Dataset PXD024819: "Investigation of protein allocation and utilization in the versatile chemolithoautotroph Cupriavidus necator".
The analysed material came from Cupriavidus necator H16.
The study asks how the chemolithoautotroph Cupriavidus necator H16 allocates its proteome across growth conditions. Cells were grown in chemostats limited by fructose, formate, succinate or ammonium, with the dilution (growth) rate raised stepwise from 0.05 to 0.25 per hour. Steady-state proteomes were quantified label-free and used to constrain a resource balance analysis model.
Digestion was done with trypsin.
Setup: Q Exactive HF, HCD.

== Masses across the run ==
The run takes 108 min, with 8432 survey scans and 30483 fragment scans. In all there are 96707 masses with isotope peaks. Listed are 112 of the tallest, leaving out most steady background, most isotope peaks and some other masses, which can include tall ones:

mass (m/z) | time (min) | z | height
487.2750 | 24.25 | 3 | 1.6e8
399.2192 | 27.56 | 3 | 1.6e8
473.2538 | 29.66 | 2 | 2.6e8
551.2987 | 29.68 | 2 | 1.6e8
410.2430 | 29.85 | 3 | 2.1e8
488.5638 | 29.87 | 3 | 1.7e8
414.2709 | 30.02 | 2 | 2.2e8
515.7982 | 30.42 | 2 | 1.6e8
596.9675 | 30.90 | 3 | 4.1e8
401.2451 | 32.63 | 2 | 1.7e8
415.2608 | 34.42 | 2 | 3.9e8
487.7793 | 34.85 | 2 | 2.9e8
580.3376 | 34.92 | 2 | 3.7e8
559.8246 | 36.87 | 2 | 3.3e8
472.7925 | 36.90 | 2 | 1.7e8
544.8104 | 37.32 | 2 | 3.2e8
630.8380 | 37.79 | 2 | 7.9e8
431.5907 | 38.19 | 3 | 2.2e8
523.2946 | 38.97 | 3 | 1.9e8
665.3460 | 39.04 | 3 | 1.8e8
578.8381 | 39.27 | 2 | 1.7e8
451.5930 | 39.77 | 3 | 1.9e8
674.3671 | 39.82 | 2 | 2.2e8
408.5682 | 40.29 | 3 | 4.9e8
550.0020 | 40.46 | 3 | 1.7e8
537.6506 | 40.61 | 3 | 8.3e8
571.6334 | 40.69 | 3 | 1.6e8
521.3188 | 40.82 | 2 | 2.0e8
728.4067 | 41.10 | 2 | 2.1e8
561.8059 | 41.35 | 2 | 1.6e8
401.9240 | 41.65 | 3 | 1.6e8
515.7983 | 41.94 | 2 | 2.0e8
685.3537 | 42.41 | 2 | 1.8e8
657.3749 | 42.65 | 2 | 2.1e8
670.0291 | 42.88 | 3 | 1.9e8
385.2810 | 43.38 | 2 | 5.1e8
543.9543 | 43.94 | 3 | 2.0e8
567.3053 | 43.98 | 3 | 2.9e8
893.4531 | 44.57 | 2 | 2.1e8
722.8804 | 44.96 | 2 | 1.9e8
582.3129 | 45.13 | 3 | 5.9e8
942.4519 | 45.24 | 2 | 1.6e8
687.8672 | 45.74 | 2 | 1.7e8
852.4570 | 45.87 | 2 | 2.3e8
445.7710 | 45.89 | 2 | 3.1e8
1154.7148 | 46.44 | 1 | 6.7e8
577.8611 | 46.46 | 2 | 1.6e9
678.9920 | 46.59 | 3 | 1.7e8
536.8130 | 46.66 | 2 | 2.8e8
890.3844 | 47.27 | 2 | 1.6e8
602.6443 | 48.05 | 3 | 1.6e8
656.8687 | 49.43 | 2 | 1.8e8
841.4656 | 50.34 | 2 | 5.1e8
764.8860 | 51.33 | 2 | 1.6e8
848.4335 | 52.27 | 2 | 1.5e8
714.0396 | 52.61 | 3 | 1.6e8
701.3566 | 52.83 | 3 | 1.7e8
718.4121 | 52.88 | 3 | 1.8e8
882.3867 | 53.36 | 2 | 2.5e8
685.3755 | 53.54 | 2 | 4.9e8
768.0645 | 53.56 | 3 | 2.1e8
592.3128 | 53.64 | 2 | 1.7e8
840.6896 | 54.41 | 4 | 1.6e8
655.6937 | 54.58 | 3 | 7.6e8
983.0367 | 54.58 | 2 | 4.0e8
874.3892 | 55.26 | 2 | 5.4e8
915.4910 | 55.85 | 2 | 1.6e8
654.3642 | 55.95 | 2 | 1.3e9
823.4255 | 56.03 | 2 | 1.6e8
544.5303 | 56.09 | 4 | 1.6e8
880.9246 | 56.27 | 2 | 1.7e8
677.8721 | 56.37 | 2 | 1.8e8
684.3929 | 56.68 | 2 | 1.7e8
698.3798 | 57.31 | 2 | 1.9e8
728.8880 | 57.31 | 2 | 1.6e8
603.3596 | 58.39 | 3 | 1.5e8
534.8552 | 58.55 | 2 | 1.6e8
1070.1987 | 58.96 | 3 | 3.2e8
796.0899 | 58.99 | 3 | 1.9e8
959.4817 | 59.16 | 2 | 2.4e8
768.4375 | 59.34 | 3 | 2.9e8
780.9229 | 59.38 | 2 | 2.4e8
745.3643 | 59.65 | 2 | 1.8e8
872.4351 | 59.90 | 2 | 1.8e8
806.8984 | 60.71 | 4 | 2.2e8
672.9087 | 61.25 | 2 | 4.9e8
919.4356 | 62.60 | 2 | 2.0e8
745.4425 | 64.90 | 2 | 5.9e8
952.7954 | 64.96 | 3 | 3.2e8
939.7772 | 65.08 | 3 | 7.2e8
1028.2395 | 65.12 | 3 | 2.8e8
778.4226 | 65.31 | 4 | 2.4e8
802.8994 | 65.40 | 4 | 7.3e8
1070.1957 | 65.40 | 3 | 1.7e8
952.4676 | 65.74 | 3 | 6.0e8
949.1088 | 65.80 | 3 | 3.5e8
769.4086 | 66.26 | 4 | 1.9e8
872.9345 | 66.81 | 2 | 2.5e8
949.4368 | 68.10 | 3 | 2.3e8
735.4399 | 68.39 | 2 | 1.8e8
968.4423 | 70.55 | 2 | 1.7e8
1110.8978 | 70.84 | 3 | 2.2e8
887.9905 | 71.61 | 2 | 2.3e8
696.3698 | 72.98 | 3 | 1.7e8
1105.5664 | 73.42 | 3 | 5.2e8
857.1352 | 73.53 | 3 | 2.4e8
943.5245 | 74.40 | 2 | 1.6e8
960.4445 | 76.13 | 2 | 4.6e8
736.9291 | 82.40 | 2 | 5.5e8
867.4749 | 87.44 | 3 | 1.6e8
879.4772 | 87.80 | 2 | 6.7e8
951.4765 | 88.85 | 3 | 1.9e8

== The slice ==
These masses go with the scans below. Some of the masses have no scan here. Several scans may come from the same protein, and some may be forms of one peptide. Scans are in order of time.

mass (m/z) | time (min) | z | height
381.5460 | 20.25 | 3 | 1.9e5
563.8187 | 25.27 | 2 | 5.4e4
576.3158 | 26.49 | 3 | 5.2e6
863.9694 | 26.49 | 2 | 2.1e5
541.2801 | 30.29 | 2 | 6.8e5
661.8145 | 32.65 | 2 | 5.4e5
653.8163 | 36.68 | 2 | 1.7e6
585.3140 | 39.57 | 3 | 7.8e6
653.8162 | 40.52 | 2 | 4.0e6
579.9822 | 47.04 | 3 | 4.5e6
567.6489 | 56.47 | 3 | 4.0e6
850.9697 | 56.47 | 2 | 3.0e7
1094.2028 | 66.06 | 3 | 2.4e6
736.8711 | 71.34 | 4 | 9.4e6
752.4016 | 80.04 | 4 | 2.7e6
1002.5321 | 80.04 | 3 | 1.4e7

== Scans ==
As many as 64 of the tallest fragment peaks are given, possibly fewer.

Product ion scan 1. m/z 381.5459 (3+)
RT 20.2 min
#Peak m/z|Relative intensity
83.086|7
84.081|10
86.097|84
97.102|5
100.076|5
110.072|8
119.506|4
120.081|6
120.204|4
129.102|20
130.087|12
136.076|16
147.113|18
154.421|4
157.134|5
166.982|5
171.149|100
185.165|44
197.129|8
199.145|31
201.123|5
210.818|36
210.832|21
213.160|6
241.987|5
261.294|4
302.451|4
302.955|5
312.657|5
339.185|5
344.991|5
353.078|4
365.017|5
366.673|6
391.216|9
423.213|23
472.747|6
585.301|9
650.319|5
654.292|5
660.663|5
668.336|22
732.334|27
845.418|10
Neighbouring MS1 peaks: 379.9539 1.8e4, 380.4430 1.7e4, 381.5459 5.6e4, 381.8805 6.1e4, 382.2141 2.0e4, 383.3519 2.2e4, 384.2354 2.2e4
Assignments: [(171.149, "a2"), (86.097, "imm L/I"), (185.165, "int VL-CO"), (199.145, "b2"), (732.334, "y6"), (423.213, "y7²⁺"), (668.336, "y6-CH4SO"), (129.102, "y1-H2O"), (147.113, "y1"), (130.087, "y1-NH3"), (845.418, "y7"), (84.081, "imm K-NH3"), (585.301, "y5"), (391.216, "y7-CH4SO²⁺"), (110.072, "imm H"), (472.747, "y8²⁺"), (366.673, "y6²⁺"), (213.160, "int VL"), (201.123, "y2-NH3")]
Possible identities:
  VVVLM[+15.9949]EHTAK	0.99

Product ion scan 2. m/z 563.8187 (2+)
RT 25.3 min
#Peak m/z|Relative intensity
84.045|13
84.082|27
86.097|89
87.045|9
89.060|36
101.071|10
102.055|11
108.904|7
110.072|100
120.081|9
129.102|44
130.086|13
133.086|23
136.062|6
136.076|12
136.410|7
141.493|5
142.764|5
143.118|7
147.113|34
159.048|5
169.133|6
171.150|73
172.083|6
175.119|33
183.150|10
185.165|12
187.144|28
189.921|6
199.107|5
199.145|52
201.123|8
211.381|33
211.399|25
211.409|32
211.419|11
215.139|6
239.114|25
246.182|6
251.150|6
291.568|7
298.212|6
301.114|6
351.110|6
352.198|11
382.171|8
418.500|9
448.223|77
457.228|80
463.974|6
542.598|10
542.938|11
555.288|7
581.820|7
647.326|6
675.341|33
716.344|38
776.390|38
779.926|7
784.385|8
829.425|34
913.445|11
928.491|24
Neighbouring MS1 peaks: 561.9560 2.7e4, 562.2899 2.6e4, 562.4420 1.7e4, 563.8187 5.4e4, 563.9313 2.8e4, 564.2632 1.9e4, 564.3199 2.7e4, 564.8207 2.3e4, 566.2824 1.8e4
Against scan 1, this peptide measures about 15.99 Da lighter. Shared peaks include scan 1's b2 and y1. Shifted by that mass: that scan's y6 to 716.344, y7 to 829.425.
Assignments: [(110.072, "imm H"), (86.097, "imm L/I"), (171.150, "a2"), (199.145, "b2"), (129.102, "y1-H2O"), (716.344, "y6"), (829.425, "y7"), (147.113, "y1"), (84.082, "imm K-NH3"), (928.491, "y8"), (130.086, "y1-NH3"), (84.045, "imm E-H2O"), (102.055, "imm E"), (201.123, "y2-NH3"), (298.212, "b3")]
Possible identities:
  VVVLMEHTAK	0.90

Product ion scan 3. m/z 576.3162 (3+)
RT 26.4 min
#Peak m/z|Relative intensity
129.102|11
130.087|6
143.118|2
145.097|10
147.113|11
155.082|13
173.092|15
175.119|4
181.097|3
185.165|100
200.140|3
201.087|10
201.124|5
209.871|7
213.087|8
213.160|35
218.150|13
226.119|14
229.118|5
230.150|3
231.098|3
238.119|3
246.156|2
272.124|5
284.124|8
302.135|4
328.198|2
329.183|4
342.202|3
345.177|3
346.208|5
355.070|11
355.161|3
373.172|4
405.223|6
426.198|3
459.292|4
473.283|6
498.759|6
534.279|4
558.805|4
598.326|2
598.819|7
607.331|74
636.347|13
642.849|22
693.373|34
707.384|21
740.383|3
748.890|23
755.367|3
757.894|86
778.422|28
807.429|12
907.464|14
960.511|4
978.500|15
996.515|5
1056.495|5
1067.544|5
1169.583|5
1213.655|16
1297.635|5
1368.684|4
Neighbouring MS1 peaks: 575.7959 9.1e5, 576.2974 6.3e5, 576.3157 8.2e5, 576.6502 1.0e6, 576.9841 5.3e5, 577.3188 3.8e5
Assignments: [(185.165, "a2"), (757.894, "y14²⁺"), (607.331, "y11²⁺"), (213.160, "b2"), (693.373, "y13²⁺"), (748.890, "y14-H2O²⁺"), (642.849, "y12²⁺"), (1213.655, "y11"), (226.119, "int APG"), (218.150, "y2"), (155.082, "int PG"), (807.429, "y15²⁺"), (147.113, "y1"), (129.102, "y1-H2O"), (213.087, "int ET-H2O"), (284.124, "int ETA-H2O"), (598.819, "y11-NH3²⁺"), (130.087, "y1-NH3"), (229.118, "int VE"), (346.208, "y3"), (201.124, "y2-NH3"), (558.805, "y10²⁺"), (960.511, "y8"), (459.292, "y4"), (329.183, "y3-NH3"), (302.135, "int ETA"), (342.202, "b3"), (230.150, "y4²⁺"), (231.098, "int ET"), (200.140, "y2-H2O"), (328.198, "y3-H2O"), (598.326, "y11-H2O²⁺")]
Possible identities:
  LVETAPGVSREEIQAK	0.99
Likely interfering peptide: ATAEAAYNIAR/2 at m/z 575.80, with b2 173.092, y1 175.119, y2 246.156, b4 373.172, y4 473.283, y5 636.347, y6 707.384, y7 778.422, y8 907.464, y9 978.500

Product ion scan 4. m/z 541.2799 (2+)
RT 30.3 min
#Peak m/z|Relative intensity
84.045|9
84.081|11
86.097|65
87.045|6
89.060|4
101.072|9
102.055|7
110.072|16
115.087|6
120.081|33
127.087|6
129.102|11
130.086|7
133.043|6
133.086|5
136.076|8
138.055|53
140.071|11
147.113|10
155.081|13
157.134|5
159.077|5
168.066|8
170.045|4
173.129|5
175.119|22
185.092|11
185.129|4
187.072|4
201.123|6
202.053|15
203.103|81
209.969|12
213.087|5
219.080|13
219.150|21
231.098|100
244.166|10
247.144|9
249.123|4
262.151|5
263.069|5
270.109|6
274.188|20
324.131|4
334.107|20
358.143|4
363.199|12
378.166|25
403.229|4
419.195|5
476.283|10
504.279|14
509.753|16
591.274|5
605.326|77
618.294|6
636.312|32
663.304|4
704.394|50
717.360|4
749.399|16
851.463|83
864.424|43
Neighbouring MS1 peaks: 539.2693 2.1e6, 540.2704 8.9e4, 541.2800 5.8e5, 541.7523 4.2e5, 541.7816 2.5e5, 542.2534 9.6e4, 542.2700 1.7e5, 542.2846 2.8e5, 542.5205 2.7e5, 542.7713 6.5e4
Assignments: [(231.098, "b2"), (851.463, "y7"), (203.103, "a2"), (605.326, "y5"), (704.394, "y6"), (120.081, "imm F"), (378.166, "b3"), (175.119, "y1"), (219.150, "int FV-CO"), (274.188, "y2"), (504.279, "y4"), (84.045, "imm E-H2O"), (247.144, "int FV"), (102.055, "imm E"), (201.123, "int VT"), (173.129, "int VT-CO"), (213.087, "b2-H2O"), (403.229, "y3")]
Possible identities:
  TEFVTTEVR	0.99

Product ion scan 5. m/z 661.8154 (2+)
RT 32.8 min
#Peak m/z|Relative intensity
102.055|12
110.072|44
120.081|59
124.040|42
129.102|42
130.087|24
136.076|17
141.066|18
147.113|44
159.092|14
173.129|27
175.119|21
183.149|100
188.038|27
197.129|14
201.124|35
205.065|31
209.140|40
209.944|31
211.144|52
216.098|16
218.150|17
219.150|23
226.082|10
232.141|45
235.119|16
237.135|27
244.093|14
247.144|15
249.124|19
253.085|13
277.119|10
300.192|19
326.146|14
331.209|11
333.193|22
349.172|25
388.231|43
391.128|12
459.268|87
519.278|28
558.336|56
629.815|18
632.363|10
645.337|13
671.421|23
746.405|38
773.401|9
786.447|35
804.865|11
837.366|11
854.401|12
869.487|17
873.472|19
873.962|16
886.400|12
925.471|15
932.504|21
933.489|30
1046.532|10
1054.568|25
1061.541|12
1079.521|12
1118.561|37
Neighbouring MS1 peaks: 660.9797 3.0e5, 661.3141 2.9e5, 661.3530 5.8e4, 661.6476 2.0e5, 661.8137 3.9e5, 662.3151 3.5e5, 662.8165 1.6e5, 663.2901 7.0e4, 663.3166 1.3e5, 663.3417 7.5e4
Assignments: [(459.268, "y5"), (558.336, "y6"), (232.141, "y2"), (388.231, "y4"), (1118.561, "y12"), (786.447, "y8"), (205.065, "b2"), (933.489, "y9"), (1054.568, "y12-CH4SO"), (671.421, "y7"), (175.119, "y1"), (141.066, "b2-CH4SO"), (629.815, "parent-CH4SO²⁺"), (869.487, "y9-CH4SO"), (326.146, "b5-CH4SO"), (1061.541, "y11"), (391.128, "int GAM[+15.9949]D"), (331.209, "y3")]
Possible identities:
  GM[+15.9949]GGAM[+15.9949]DLVAGVGR	0.99

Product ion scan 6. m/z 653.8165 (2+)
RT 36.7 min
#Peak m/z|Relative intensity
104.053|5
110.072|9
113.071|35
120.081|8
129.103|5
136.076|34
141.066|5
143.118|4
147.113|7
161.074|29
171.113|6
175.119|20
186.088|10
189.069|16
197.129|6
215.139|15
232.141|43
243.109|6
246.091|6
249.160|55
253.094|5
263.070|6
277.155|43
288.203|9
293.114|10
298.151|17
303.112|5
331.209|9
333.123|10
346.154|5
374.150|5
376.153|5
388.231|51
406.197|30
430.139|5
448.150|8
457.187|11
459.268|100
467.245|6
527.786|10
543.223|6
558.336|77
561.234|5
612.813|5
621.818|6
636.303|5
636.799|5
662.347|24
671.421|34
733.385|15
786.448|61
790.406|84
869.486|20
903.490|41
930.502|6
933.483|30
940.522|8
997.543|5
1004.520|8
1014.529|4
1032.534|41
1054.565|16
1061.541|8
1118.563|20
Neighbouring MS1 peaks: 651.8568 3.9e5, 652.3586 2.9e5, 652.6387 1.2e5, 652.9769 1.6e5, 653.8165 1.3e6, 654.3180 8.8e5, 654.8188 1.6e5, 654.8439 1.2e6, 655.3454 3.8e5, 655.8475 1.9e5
Against scan 5, the neutral mass is about 16.00 Da lighter. Recurring here: that scan's y4, y5, y6, y7, y8, y9, y11 and y12. Shifted by that mass: that scan's b2 to 189.069.
Assignments: [(459.268, "y5"), (558.336, "y6"), (786.448, "y8"), (388.231, "y4"), (232.141, "y2"), (671.421, "y7"), (933.483, "y9"), (161.074, "a2"), (1118.563, "y12"), (175.119, "y1"), (869.486, "y9-CH4SO"), (189.069, "b2"), (1054.565, "y12-CH4SO"), (457.187, "b6-CH4SO"), (333.123, "int GGAM[+15.9949]"), (186.088, "int GGA"), (331.209, "y3"), (1004.520, "y10"), (1061.541, "y11"), (940.522, "y10-CH4SO"), (246.091, "b3"), (171.113, "int VA"), (621.818, "parent-CH4SO²⁺"), (263.070, "int M[+15.9949]D"), (467.245, "y9²⁺"), (374.150, "b5"), (997.543, "y11-CH4SO"), (376.153, "int M[+15.9949]DL"), (303.112, "b4"), (104.053, "imm M"), (346.154, "a5"), (143.118, "int VA-CO")]
Possible identities:
  GMGGAM[+15.9949]DLVAGVGR	0.99

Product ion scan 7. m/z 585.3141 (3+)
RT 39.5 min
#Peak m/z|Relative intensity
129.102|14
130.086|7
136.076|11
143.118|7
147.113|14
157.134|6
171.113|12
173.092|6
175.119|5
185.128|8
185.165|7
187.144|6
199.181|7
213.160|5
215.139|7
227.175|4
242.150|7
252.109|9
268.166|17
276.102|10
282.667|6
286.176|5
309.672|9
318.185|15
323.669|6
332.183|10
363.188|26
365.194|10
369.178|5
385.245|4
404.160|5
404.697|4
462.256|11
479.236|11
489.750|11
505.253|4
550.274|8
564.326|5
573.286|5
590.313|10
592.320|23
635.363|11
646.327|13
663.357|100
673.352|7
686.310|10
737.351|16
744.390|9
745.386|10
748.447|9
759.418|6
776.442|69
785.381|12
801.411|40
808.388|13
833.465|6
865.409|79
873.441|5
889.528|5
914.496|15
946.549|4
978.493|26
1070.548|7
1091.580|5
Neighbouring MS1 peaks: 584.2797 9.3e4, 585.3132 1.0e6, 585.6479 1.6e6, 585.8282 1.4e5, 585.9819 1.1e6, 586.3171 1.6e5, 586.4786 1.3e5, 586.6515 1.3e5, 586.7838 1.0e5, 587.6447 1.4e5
Assignments: [(663.357, "b7"), (865.409, "y8"), (776.442, "b8"), (801.411, "y8-CH4SO"), (363.188, "y3"), (978.493, "y9"), (592.320, "b6"), (737.351, "y6"), (914.496, "y9-CH4SO"), (129.102, "y1-H2O"), (147.113, "y1"), (646.327, "b7-NH3"), (808.388, "y7"), (171.113, "int LG"), (462.256, "y4"), (635.363, "a7"), (489.750, "y9²⁺"), (479.236, "b5"), (590.313, "y5"), (365.194, "b4"), (332.183, "b7²⁺"), (276.102, "int M[+15.9949]Q"), (744.390, "y7-CH4SO"), (748.447, "a8"), (252.109, "b3"), (185.128, "int LA"), (199.181, "int IL-CO"), (673.352, "y6-CH4SO"), (143.118, "int LG-CO"), (242.150, "int LGA"), (130.086, "y1-NH3"), (323.669, "b7-NH3²⁺"), (157.134, "int LA-CO"), (759.418, "b8-NH3"), (173.092, "y3-H2O²⁺"), (889.528, "b9"), (369.178, "y6²⁺"), (564.326, "a6"), (573.286, "y5-NH3"), (404.160, "int GAM[+15.9949]Q"), (1091.580, "y10"), (946.549, "b10"), (404.697, "y7²⁺"), (227.175, "int IL")]
Possible identities:
  GGHINLAILGAM[+15.9949]QVSEK	0.99

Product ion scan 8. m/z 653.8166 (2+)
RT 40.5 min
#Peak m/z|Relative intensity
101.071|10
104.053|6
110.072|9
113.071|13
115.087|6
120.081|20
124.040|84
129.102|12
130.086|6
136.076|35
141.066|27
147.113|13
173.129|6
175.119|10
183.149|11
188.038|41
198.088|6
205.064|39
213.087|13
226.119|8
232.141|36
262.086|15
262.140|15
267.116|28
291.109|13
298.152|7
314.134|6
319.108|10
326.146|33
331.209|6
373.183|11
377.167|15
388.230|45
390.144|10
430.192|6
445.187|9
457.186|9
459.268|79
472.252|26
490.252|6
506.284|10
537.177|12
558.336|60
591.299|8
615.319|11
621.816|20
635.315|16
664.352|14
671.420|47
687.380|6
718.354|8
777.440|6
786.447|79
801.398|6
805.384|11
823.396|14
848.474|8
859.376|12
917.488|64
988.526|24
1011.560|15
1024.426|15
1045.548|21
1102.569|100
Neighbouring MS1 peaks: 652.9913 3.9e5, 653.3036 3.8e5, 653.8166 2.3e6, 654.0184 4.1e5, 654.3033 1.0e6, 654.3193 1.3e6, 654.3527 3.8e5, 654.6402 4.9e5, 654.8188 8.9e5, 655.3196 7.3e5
Same precursor as scan 6, but 4 min later. A modification may sit on another residue here, which would move the fragments between the two sites. The peaks in common include scan 6's y1, y2, y3, y4, y5, y6, y7 and y8.
Assignments: [(1102.569, "y12"), (459.268, "y5"), (786.447, "y8"), (917.488, "y9"), (558.336, "y6"), (671.420, "y7"), (388.230, "y4"), (205.064, "b2"), (232.141, "y2"), (326.146, "b5-CH4SO"), (141.066, "b2-CH4SO"), (988.526, "y10"), (1045.548, "y11"), (621.816, "parent-CH4SO²⁺"), (262.086, "b3"), (390.144, "b5"), (175.119, "y1"), (319.108, "b4"), (457.186, "b6-CH4SO"), (198.088, "b3-CH4SO"), (331.209, "y3"), (104.053, "imm M")]
Possible identities:
  GM[+15.9949]GGAMDLVAGVGR	0.99

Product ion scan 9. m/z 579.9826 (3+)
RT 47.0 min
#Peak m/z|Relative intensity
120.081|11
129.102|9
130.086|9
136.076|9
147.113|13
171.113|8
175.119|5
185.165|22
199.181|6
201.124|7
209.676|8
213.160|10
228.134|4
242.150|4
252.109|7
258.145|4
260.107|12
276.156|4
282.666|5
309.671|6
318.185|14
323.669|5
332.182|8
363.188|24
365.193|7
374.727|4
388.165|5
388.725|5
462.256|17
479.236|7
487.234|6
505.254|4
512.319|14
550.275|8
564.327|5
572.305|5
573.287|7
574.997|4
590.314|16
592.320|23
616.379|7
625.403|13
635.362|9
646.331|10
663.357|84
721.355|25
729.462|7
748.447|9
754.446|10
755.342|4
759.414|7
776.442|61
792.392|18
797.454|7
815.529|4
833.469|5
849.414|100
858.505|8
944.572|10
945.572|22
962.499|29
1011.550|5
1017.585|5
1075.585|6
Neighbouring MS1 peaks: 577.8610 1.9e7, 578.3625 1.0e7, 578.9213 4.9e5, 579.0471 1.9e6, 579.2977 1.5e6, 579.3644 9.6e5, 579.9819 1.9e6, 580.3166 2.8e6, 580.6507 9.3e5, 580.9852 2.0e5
Against scan 7, the neutral mass is about 15.99 Da lighter. Shared peaks include scan 7's b6, b7, b7²⁺, b8, y1, y3, y4 and y5. Moved by the same mass: that scan's y6 to 721.355, y7 to 792.392, y8 to 849.414, y9 to 962.499, y10 to 1075.585.
Assignments: [(849.414, "y8"), (663.357, "b7"), (776.442, "b8"), (962.499, "y9"), (721.355, "y6"), (363.188, "y3"), (592.320, "b6"), (792.392, "y7"), (462.256, "y4"), (590.314, "y5"), (147.113, "y1"), (260.107, "int MQ"), (646.331, "b7-NH3"), (635.362, "a7"), (130.086, "y1-NH3"), (748.447, "a8"), (129.102, "y1-H2O"), (171.113, "int LG"), (332.182, "b7²⁺"), (479.236, "b5"), (365.193, "b4"), (252.109, "b3"), (759.414, "b8-NH3"), (573.287, "y5-NH3"), (1075.585, "y10"), (323.669, "b7-NH3²⁺"), (388.725, "b8²⁺"), (388.165, "int GAMQ"), (572.305, "y5-H2O"), (1017.585, "b11"), (564.327, "a6"), (228.134, "int IN"), (276.156, "y2"), (242.150, "int LGA"), (258.145, "y2-H2O")]
Possible identities:
  GGHINLAILGAMQVSEK	0.99

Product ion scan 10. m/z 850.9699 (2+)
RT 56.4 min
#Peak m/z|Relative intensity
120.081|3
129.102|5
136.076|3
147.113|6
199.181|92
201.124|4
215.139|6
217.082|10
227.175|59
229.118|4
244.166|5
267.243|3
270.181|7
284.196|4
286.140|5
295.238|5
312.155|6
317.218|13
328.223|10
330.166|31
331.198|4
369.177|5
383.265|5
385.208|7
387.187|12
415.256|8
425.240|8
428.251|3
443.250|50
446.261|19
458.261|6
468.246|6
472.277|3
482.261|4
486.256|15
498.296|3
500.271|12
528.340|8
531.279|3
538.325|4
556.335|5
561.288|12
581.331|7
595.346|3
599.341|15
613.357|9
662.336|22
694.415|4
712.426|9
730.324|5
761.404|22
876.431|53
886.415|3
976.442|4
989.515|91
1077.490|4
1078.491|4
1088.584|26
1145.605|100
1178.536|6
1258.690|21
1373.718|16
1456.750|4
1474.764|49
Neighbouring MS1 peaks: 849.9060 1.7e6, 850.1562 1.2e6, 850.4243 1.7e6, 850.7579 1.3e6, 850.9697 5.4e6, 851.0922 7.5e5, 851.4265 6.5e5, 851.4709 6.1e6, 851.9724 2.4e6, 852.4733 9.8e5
Assignments: [(1145.605, "y11"), (199.181, "a2"), (989.515, "y9"), (227.175, "b2"), (876.431, "y8"), (443.250, "b4"), (1474.764, "y14"), (330.166, "int ITD"), (1088.584, "y10"), (662.336, "y6"), (761.404, "y7"), (1258.690, "y12"), (446.261, "y4"), (1373.718, "y13"), (486.256, "y9-H2O²⁺"), (317.218, "y3"), (561.288, "y5"), (387.187, "int TDLG"), (217.082, "int TD"), (328.223, "b3"), (712.426, "b7"), (613.357, "b6"), (528.340, "a5"), (425.240, "b4-H2O"), (415.256, "a4"), (385.208, "int DLGV"), (270.181, "int LGV"), (215.139, "int IT"), (312.155, "int ITD-H2O"), (147.113, "y1"), (556.335, "b5"), (286.140, "int DLG"), (383.265, "int LGVI"), (129.102, "y1-H2O"), (694.415, "b7-H2O"), (538.325, "b5-H2O"), (1456.750, "y14-H2O"), (229.118, "int DL"), (201.124, "int VT"), (595.346, "b6-H2O"), (428.251, "y4-H2O")]
Possible identities:
  IITDLGVIDVTDEGLK	0.99

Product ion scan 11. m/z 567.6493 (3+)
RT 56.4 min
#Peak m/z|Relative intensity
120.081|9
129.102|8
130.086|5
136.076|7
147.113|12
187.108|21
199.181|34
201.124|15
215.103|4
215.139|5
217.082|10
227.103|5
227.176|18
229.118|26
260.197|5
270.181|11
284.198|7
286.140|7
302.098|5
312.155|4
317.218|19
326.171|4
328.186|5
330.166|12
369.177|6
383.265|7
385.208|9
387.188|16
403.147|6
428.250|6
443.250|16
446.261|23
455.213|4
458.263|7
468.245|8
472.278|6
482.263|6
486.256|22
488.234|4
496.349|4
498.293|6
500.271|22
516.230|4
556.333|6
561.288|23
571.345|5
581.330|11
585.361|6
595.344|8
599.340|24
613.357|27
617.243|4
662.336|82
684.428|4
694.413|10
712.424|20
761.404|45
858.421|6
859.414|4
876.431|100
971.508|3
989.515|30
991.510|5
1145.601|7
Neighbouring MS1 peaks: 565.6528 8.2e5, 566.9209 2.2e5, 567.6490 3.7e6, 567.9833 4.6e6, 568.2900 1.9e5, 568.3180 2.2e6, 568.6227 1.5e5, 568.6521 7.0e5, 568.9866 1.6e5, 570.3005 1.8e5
Same neutral mass as scan 10, in a different charge state and at about the same time. Recurring here: that scan's y3, y4, y5, y6, y7, y8, y9 and y11.
Assignments: [(876.431, "y8"), (662.336, "y6"), (761.404, "y7"), (199.181, "a2"), (989.515, "y9"), (613.357, "b6"), (229.118, "int DL"), (446.261, "y4"), (561.288, "y5"), (486.256, "y9-H2O²⁺"), (187.108, "int DV-CO"), (712.424, "b7"), (317.218, "y3"), (227.176, "b2"), (443.250, "b4"), (387.188, "int TDLG"), (201.124, "int VT"), (147.113, "y1"), (330.166, "int ITD"), (270.181, "int LGV"), (217.082, "int TD"), (694.413, "b7-H2O"), (385.208, "int DLGV"), (129.102, "y1-H2O"), (595.344, "b6-H2O"), (383.265, "int LGVI"), (286.140, "int DLG"), (1145.601, "y11"), (403.147, "int TDEG"), (556.333, "b5"), (858.421, "y8-H2O"), (585.361, "a6"), (428.250, "y4-H2O"), (260.197, "y2"), (130.086, "y1-NH3"), (302.098, "int DEG"), (328.186, "int VID"), (215.139, "int IT"), (312.155, "int ITD-H2O"), (215.103, "int DV"), (684.428, "a7"), (971.508, "y9-H2O")]
Possible identities:
  IITDLGVIDVTDEGLK	0.99

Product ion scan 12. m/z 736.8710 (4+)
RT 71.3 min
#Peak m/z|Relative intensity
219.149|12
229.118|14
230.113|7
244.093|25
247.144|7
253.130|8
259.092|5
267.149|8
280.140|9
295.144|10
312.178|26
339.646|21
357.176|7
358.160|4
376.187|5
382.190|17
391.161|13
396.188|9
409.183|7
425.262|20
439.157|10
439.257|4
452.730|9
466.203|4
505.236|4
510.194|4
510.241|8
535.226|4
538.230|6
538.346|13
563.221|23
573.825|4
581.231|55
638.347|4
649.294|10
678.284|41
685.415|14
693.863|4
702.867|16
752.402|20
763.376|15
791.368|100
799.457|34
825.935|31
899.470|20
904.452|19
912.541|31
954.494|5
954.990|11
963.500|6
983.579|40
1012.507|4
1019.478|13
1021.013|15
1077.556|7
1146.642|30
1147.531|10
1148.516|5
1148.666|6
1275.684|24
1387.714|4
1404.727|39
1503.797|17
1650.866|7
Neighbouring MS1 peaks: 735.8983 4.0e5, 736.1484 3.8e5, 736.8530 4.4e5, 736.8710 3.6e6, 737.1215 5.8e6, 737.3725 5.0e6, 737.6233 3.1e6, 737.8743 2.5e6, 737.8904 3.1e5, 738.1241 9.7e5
Assignments: [(791.368, "b8"), (581.231, "b6"), (678.284, "b7"), (983.579, "y8"), (1404.727, "y11"), (799.457, "y6"), (825.935, "y13²⁺"), (912.541, "y7"), (1146.642, "y9"), (312.178, "y2"), (244.093, "int DQ"), (1275.684, "y10"), (563.221, "b6-H2O"), (339.646, "b7²⁺"), (752.402, "y12²⁺"), (425.262, "y3"), (899.470, "y14²⁺"), (904.452, "b9"), (1503.797, "y12"), (702.867, "y11²⁺"), (763.376, "a8"), (1021.013, "y16²⁺"), (685.415, "y5"), (229.118, "int LD"), (538.346, "y4"), (391.161, "int DQF"), (1019.478, "b10"), (219.149, "int FV-CO"), (954.990, "y15-NH3²⁺"), (295.144, "int FF"), (439.157, "int HEGD"), (1147.531, "b11"), (452.730, "b9²⁺"), (280.140, "b3"), (396.188, "b8²⁺"), (510.241, "b10²⁺"), (267.149, "int FF-CO"), (1077.556, "y17²⁺"), (1650.866, "y13"), (409.183, "b4"), (357.176, "int LDQ"), (247.144, "int FV"), (963.500, "y15²⁺"), (538.230, "int DQFF"), (259.092, "int EE"), (954.494, "y15-H2O²⁺"), (376.187, "int FVE"), (358.160, "int VEE"), (693.863, "y11-H2O²⁺"), (439.257, "int DPLL"), (466.203, "b5"), (573.825, "y9²⁺"), (638.347, "y10²⁺"), (1012.507, "y16-NH3²⁺")]
Possible identities:
  AAHEGDPLLDQFFVEEYALNFLIHR	0.99

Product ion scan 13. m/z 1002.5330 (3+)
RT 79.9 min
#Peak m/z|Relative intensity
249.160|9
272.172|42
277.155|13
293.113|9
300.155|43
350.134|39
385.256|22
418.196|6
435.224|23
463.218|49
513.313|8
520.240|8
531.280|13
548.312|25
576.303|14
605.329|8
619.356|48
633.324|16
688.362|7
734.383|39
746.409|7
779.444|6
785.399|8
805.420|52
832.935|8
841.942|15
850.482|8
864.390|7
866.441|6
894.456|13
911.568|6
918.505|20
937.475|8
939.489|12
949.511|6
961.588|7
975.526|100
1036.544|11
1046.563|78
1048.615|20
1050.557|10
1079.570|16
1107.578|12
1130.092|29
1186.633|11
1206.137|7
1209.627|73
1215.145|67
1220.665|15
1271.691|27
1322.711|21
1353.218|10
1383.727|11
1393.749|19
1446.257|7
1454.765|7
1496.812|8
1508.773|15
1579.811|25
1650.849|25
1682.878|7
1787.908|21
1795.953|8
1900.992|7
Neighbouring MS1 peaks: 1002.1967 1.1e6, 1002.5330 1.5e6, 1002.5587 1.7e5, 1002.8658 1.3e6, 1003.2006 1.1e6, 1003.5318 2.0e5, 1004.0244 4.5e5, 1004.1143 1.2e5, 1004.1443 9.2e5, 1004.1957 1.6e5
Assignments: [(975.526, "y9"), (1046.563, "y10"), (1209.627, "y11"), (1215.145, "y24²⁺"), (805.420, "y7"), (463.218, "b4"), (619.356, "y5"), (300.155, "b3"), (272.172, "y2"), (734.383, "y6"), (350.134, "int GEY"), (1130.092, "y22²⁺"), (1271.691, "y25²⁺"), (1650.849, "y16"), (1579.811, "y15"), (548.312, "a5"), (435.224, "a4"), (385.256, "y3"), (1787.908, "y17"), (1322.711, "y12"), (918.505, "y8"), (1393.749, "y13"), (633.324, "b6"), (1079.570, "y21²⁺"), (1508.773, "y14"), (841.942, "b17²⁺"), (576.303, "b5"), (277.155, "int YL"), (894.456, "y17²⁺"), (1186.633, "y23²⁺"), (1353.218, "y26²⁺"), (249.160, "int YL-CO"), (293.113, "int EY"), (605.329, "a6"), (832.935, "b17-H2O²⁺"), (1795.953, "b18"), (1496.812, "b15"), (1682.878, "b17"), (746.409, "b7"), (1206.137, "y24-H2O²⁺"), (1446.257, "y28²⁺"), (1900.992, "y18")]
Possible identities:
  IGEYLGLTGTVIHAADALYAGLADAYLPR picked at isotope +1	0.99

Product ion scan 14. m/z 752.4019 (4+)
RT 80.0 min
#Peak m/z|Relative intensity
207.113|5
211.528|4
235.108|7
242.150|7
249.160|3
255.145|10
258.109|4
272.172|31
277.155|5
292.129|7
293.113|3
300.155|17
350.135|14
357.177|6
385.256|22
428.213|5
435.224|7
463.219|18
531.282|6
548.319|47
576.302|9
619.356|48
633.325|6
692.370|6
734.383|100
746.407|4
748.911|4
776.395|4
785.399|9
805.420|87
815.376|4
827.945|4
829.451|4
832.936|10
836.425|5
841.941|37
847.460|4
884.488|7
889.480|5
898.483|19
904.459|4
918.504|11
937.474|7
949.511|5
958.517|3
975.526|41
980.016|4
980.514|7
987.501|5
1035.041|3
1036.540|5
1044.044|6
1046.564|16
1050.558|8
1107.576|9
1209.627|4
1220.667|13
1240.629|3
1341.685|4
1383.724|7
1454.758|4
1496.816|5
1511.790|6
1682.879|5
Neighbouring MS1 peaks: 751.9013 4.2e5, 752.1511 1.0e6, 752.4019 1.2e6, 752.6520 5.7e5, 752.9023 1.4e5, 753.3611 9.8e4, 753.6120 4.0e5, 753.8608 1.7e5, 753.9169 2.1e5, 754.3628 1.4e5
Assignments: [(734.383, "y6"), (805.420, "y7"), (619.356, "y5"), (548.319, "y4"), (975.526, "y9"), (841.941, "b17²⁺"), (272.172, "y2"), (385.256, "y3"), (898.483, "b18²⁺"), (463.219, "b4"), (300.155, "b3"), (1046.564, "y10"), (350.135, "int GEY"), (918.504, "y8"), (255.145, "y2-NH3"), (832.936, "b17-H2O²⁺"), (576.302, "b5"), (235.108, "int YA"), (980.514, "b19²⁺ M+1"), (435.224, "a4"), (292.129, "int YAG"), (242.150, "int AGL"), (633.325, "b6"), (357.177, "int GLAD"), (1044.044, "b21²⁺"), (1682.879, "b17"), (207.113, "int YA-CO"), (889.480, "b18-H2O²⁺"), (1496.816, "b15"), (277.155, "int YL"), (746.407, "b7"), (258.109, "int AAD"), (980.016, "b19²⁺"), (1209.627, "y11"), (829.451, "b8-H2O"), (748.911, "b15²⁺"), (847.460, "b8"), (249.160, "int YL-CO"), (1035.041, "b21-H2O²⁺"), (293.113, "int EY")]
Possible identities:
  IGEYLGLTGTVIHAADALYAGLADAYLPR picked at isotope +2	0.99

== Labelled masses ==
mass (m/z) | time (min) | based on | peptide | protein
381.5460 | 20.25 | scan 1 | VVVLM[+15.9949]EHTAK | CoA transferase subunit B (Q0KBZ9)
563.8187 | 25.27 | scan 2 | VVVLMEHTAK | CoA transferase subunit B (Q0KBZ9)
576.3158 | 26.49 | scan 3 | LVETAPGVSREEIQAK | CoA transferase subunit B (Q0KBZ9)
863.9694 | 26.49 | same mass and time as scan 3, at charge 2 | LVETAPGVSREEIQAK | CoA transferase subunit B (Q0KBZ9)
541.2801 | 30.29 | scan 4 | TEFVTTEVR | 3-hydroxyisobutyryl-CoA hydrolase (Q0K9D4)
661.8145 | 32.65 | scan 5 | GM[+15.9949]GGAM[+15.9949]DLVAGVGR | CoA transferase subunit B (Q0KBZ9)
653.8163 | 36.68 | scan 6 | GMGGAM[+15.9949]DLVAGVGR | CoA transferase subunit B (Q0KBZ9)
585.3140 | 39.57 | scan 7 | GGHINLAILGAM[+15.9949]QVSEK | CoA transferase subunit B (Q0KBZ9)
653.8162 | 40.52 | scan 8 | GM[+15.9949]GGAMDLVAGVGR | CoA transferase subunit B (Q0KBZ9)
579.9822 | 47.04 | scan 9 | GGHINLAILGAMQVSEK | CoA transferase subunit B (Q0KBZ9)
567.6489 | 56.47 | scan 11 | IITDLGVIDVTDEGLK | CoA transferase subunit B (Q0KBZ9)
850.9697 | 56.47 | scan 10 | IITDLGVIDVTDEGLK | CoA transferase subunit B (Q0KBZ9)
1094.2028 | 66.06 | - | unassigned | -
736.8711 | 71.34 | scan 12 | AAHEGDPLLDQFFVEEYALNFLIHR | 3-hydroxyisobutyryl-CoA hydrolase (Q0K9D4)
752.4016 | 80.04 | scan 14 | IGEYLGLTGTVIHAADALYAGLADAYLPR picked at isotope +2 | 3-hydroxyisobutyryl-CoA hydrolase (Q0K9D4)
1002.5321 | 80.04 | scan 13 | IGEYLGLTGTVIHAADALYAGLADAYLPR picked at isotope +1 | 3-hydroxyisobutyryl-CoA hydrolase (Q0K9D4)

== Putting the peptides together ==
- Scans 1, 2, 3, 5, 6, 7, 8, 9, 10 and 11: 5 peptides of CoA transferase subunit B (H16_A1332, Q0KBZ9). These scans cover residues 94-110, 125-148 and 175-206 of its 212 residues.
- Scans 4, 12, 13 and 14: 3 peptides of 3-hydroxyisobutyryl-CoA hydrolase (H16_A2291, Q0K9D4). These scans cover residues 2-10, 73-97 and 158-186 of its 362 residues.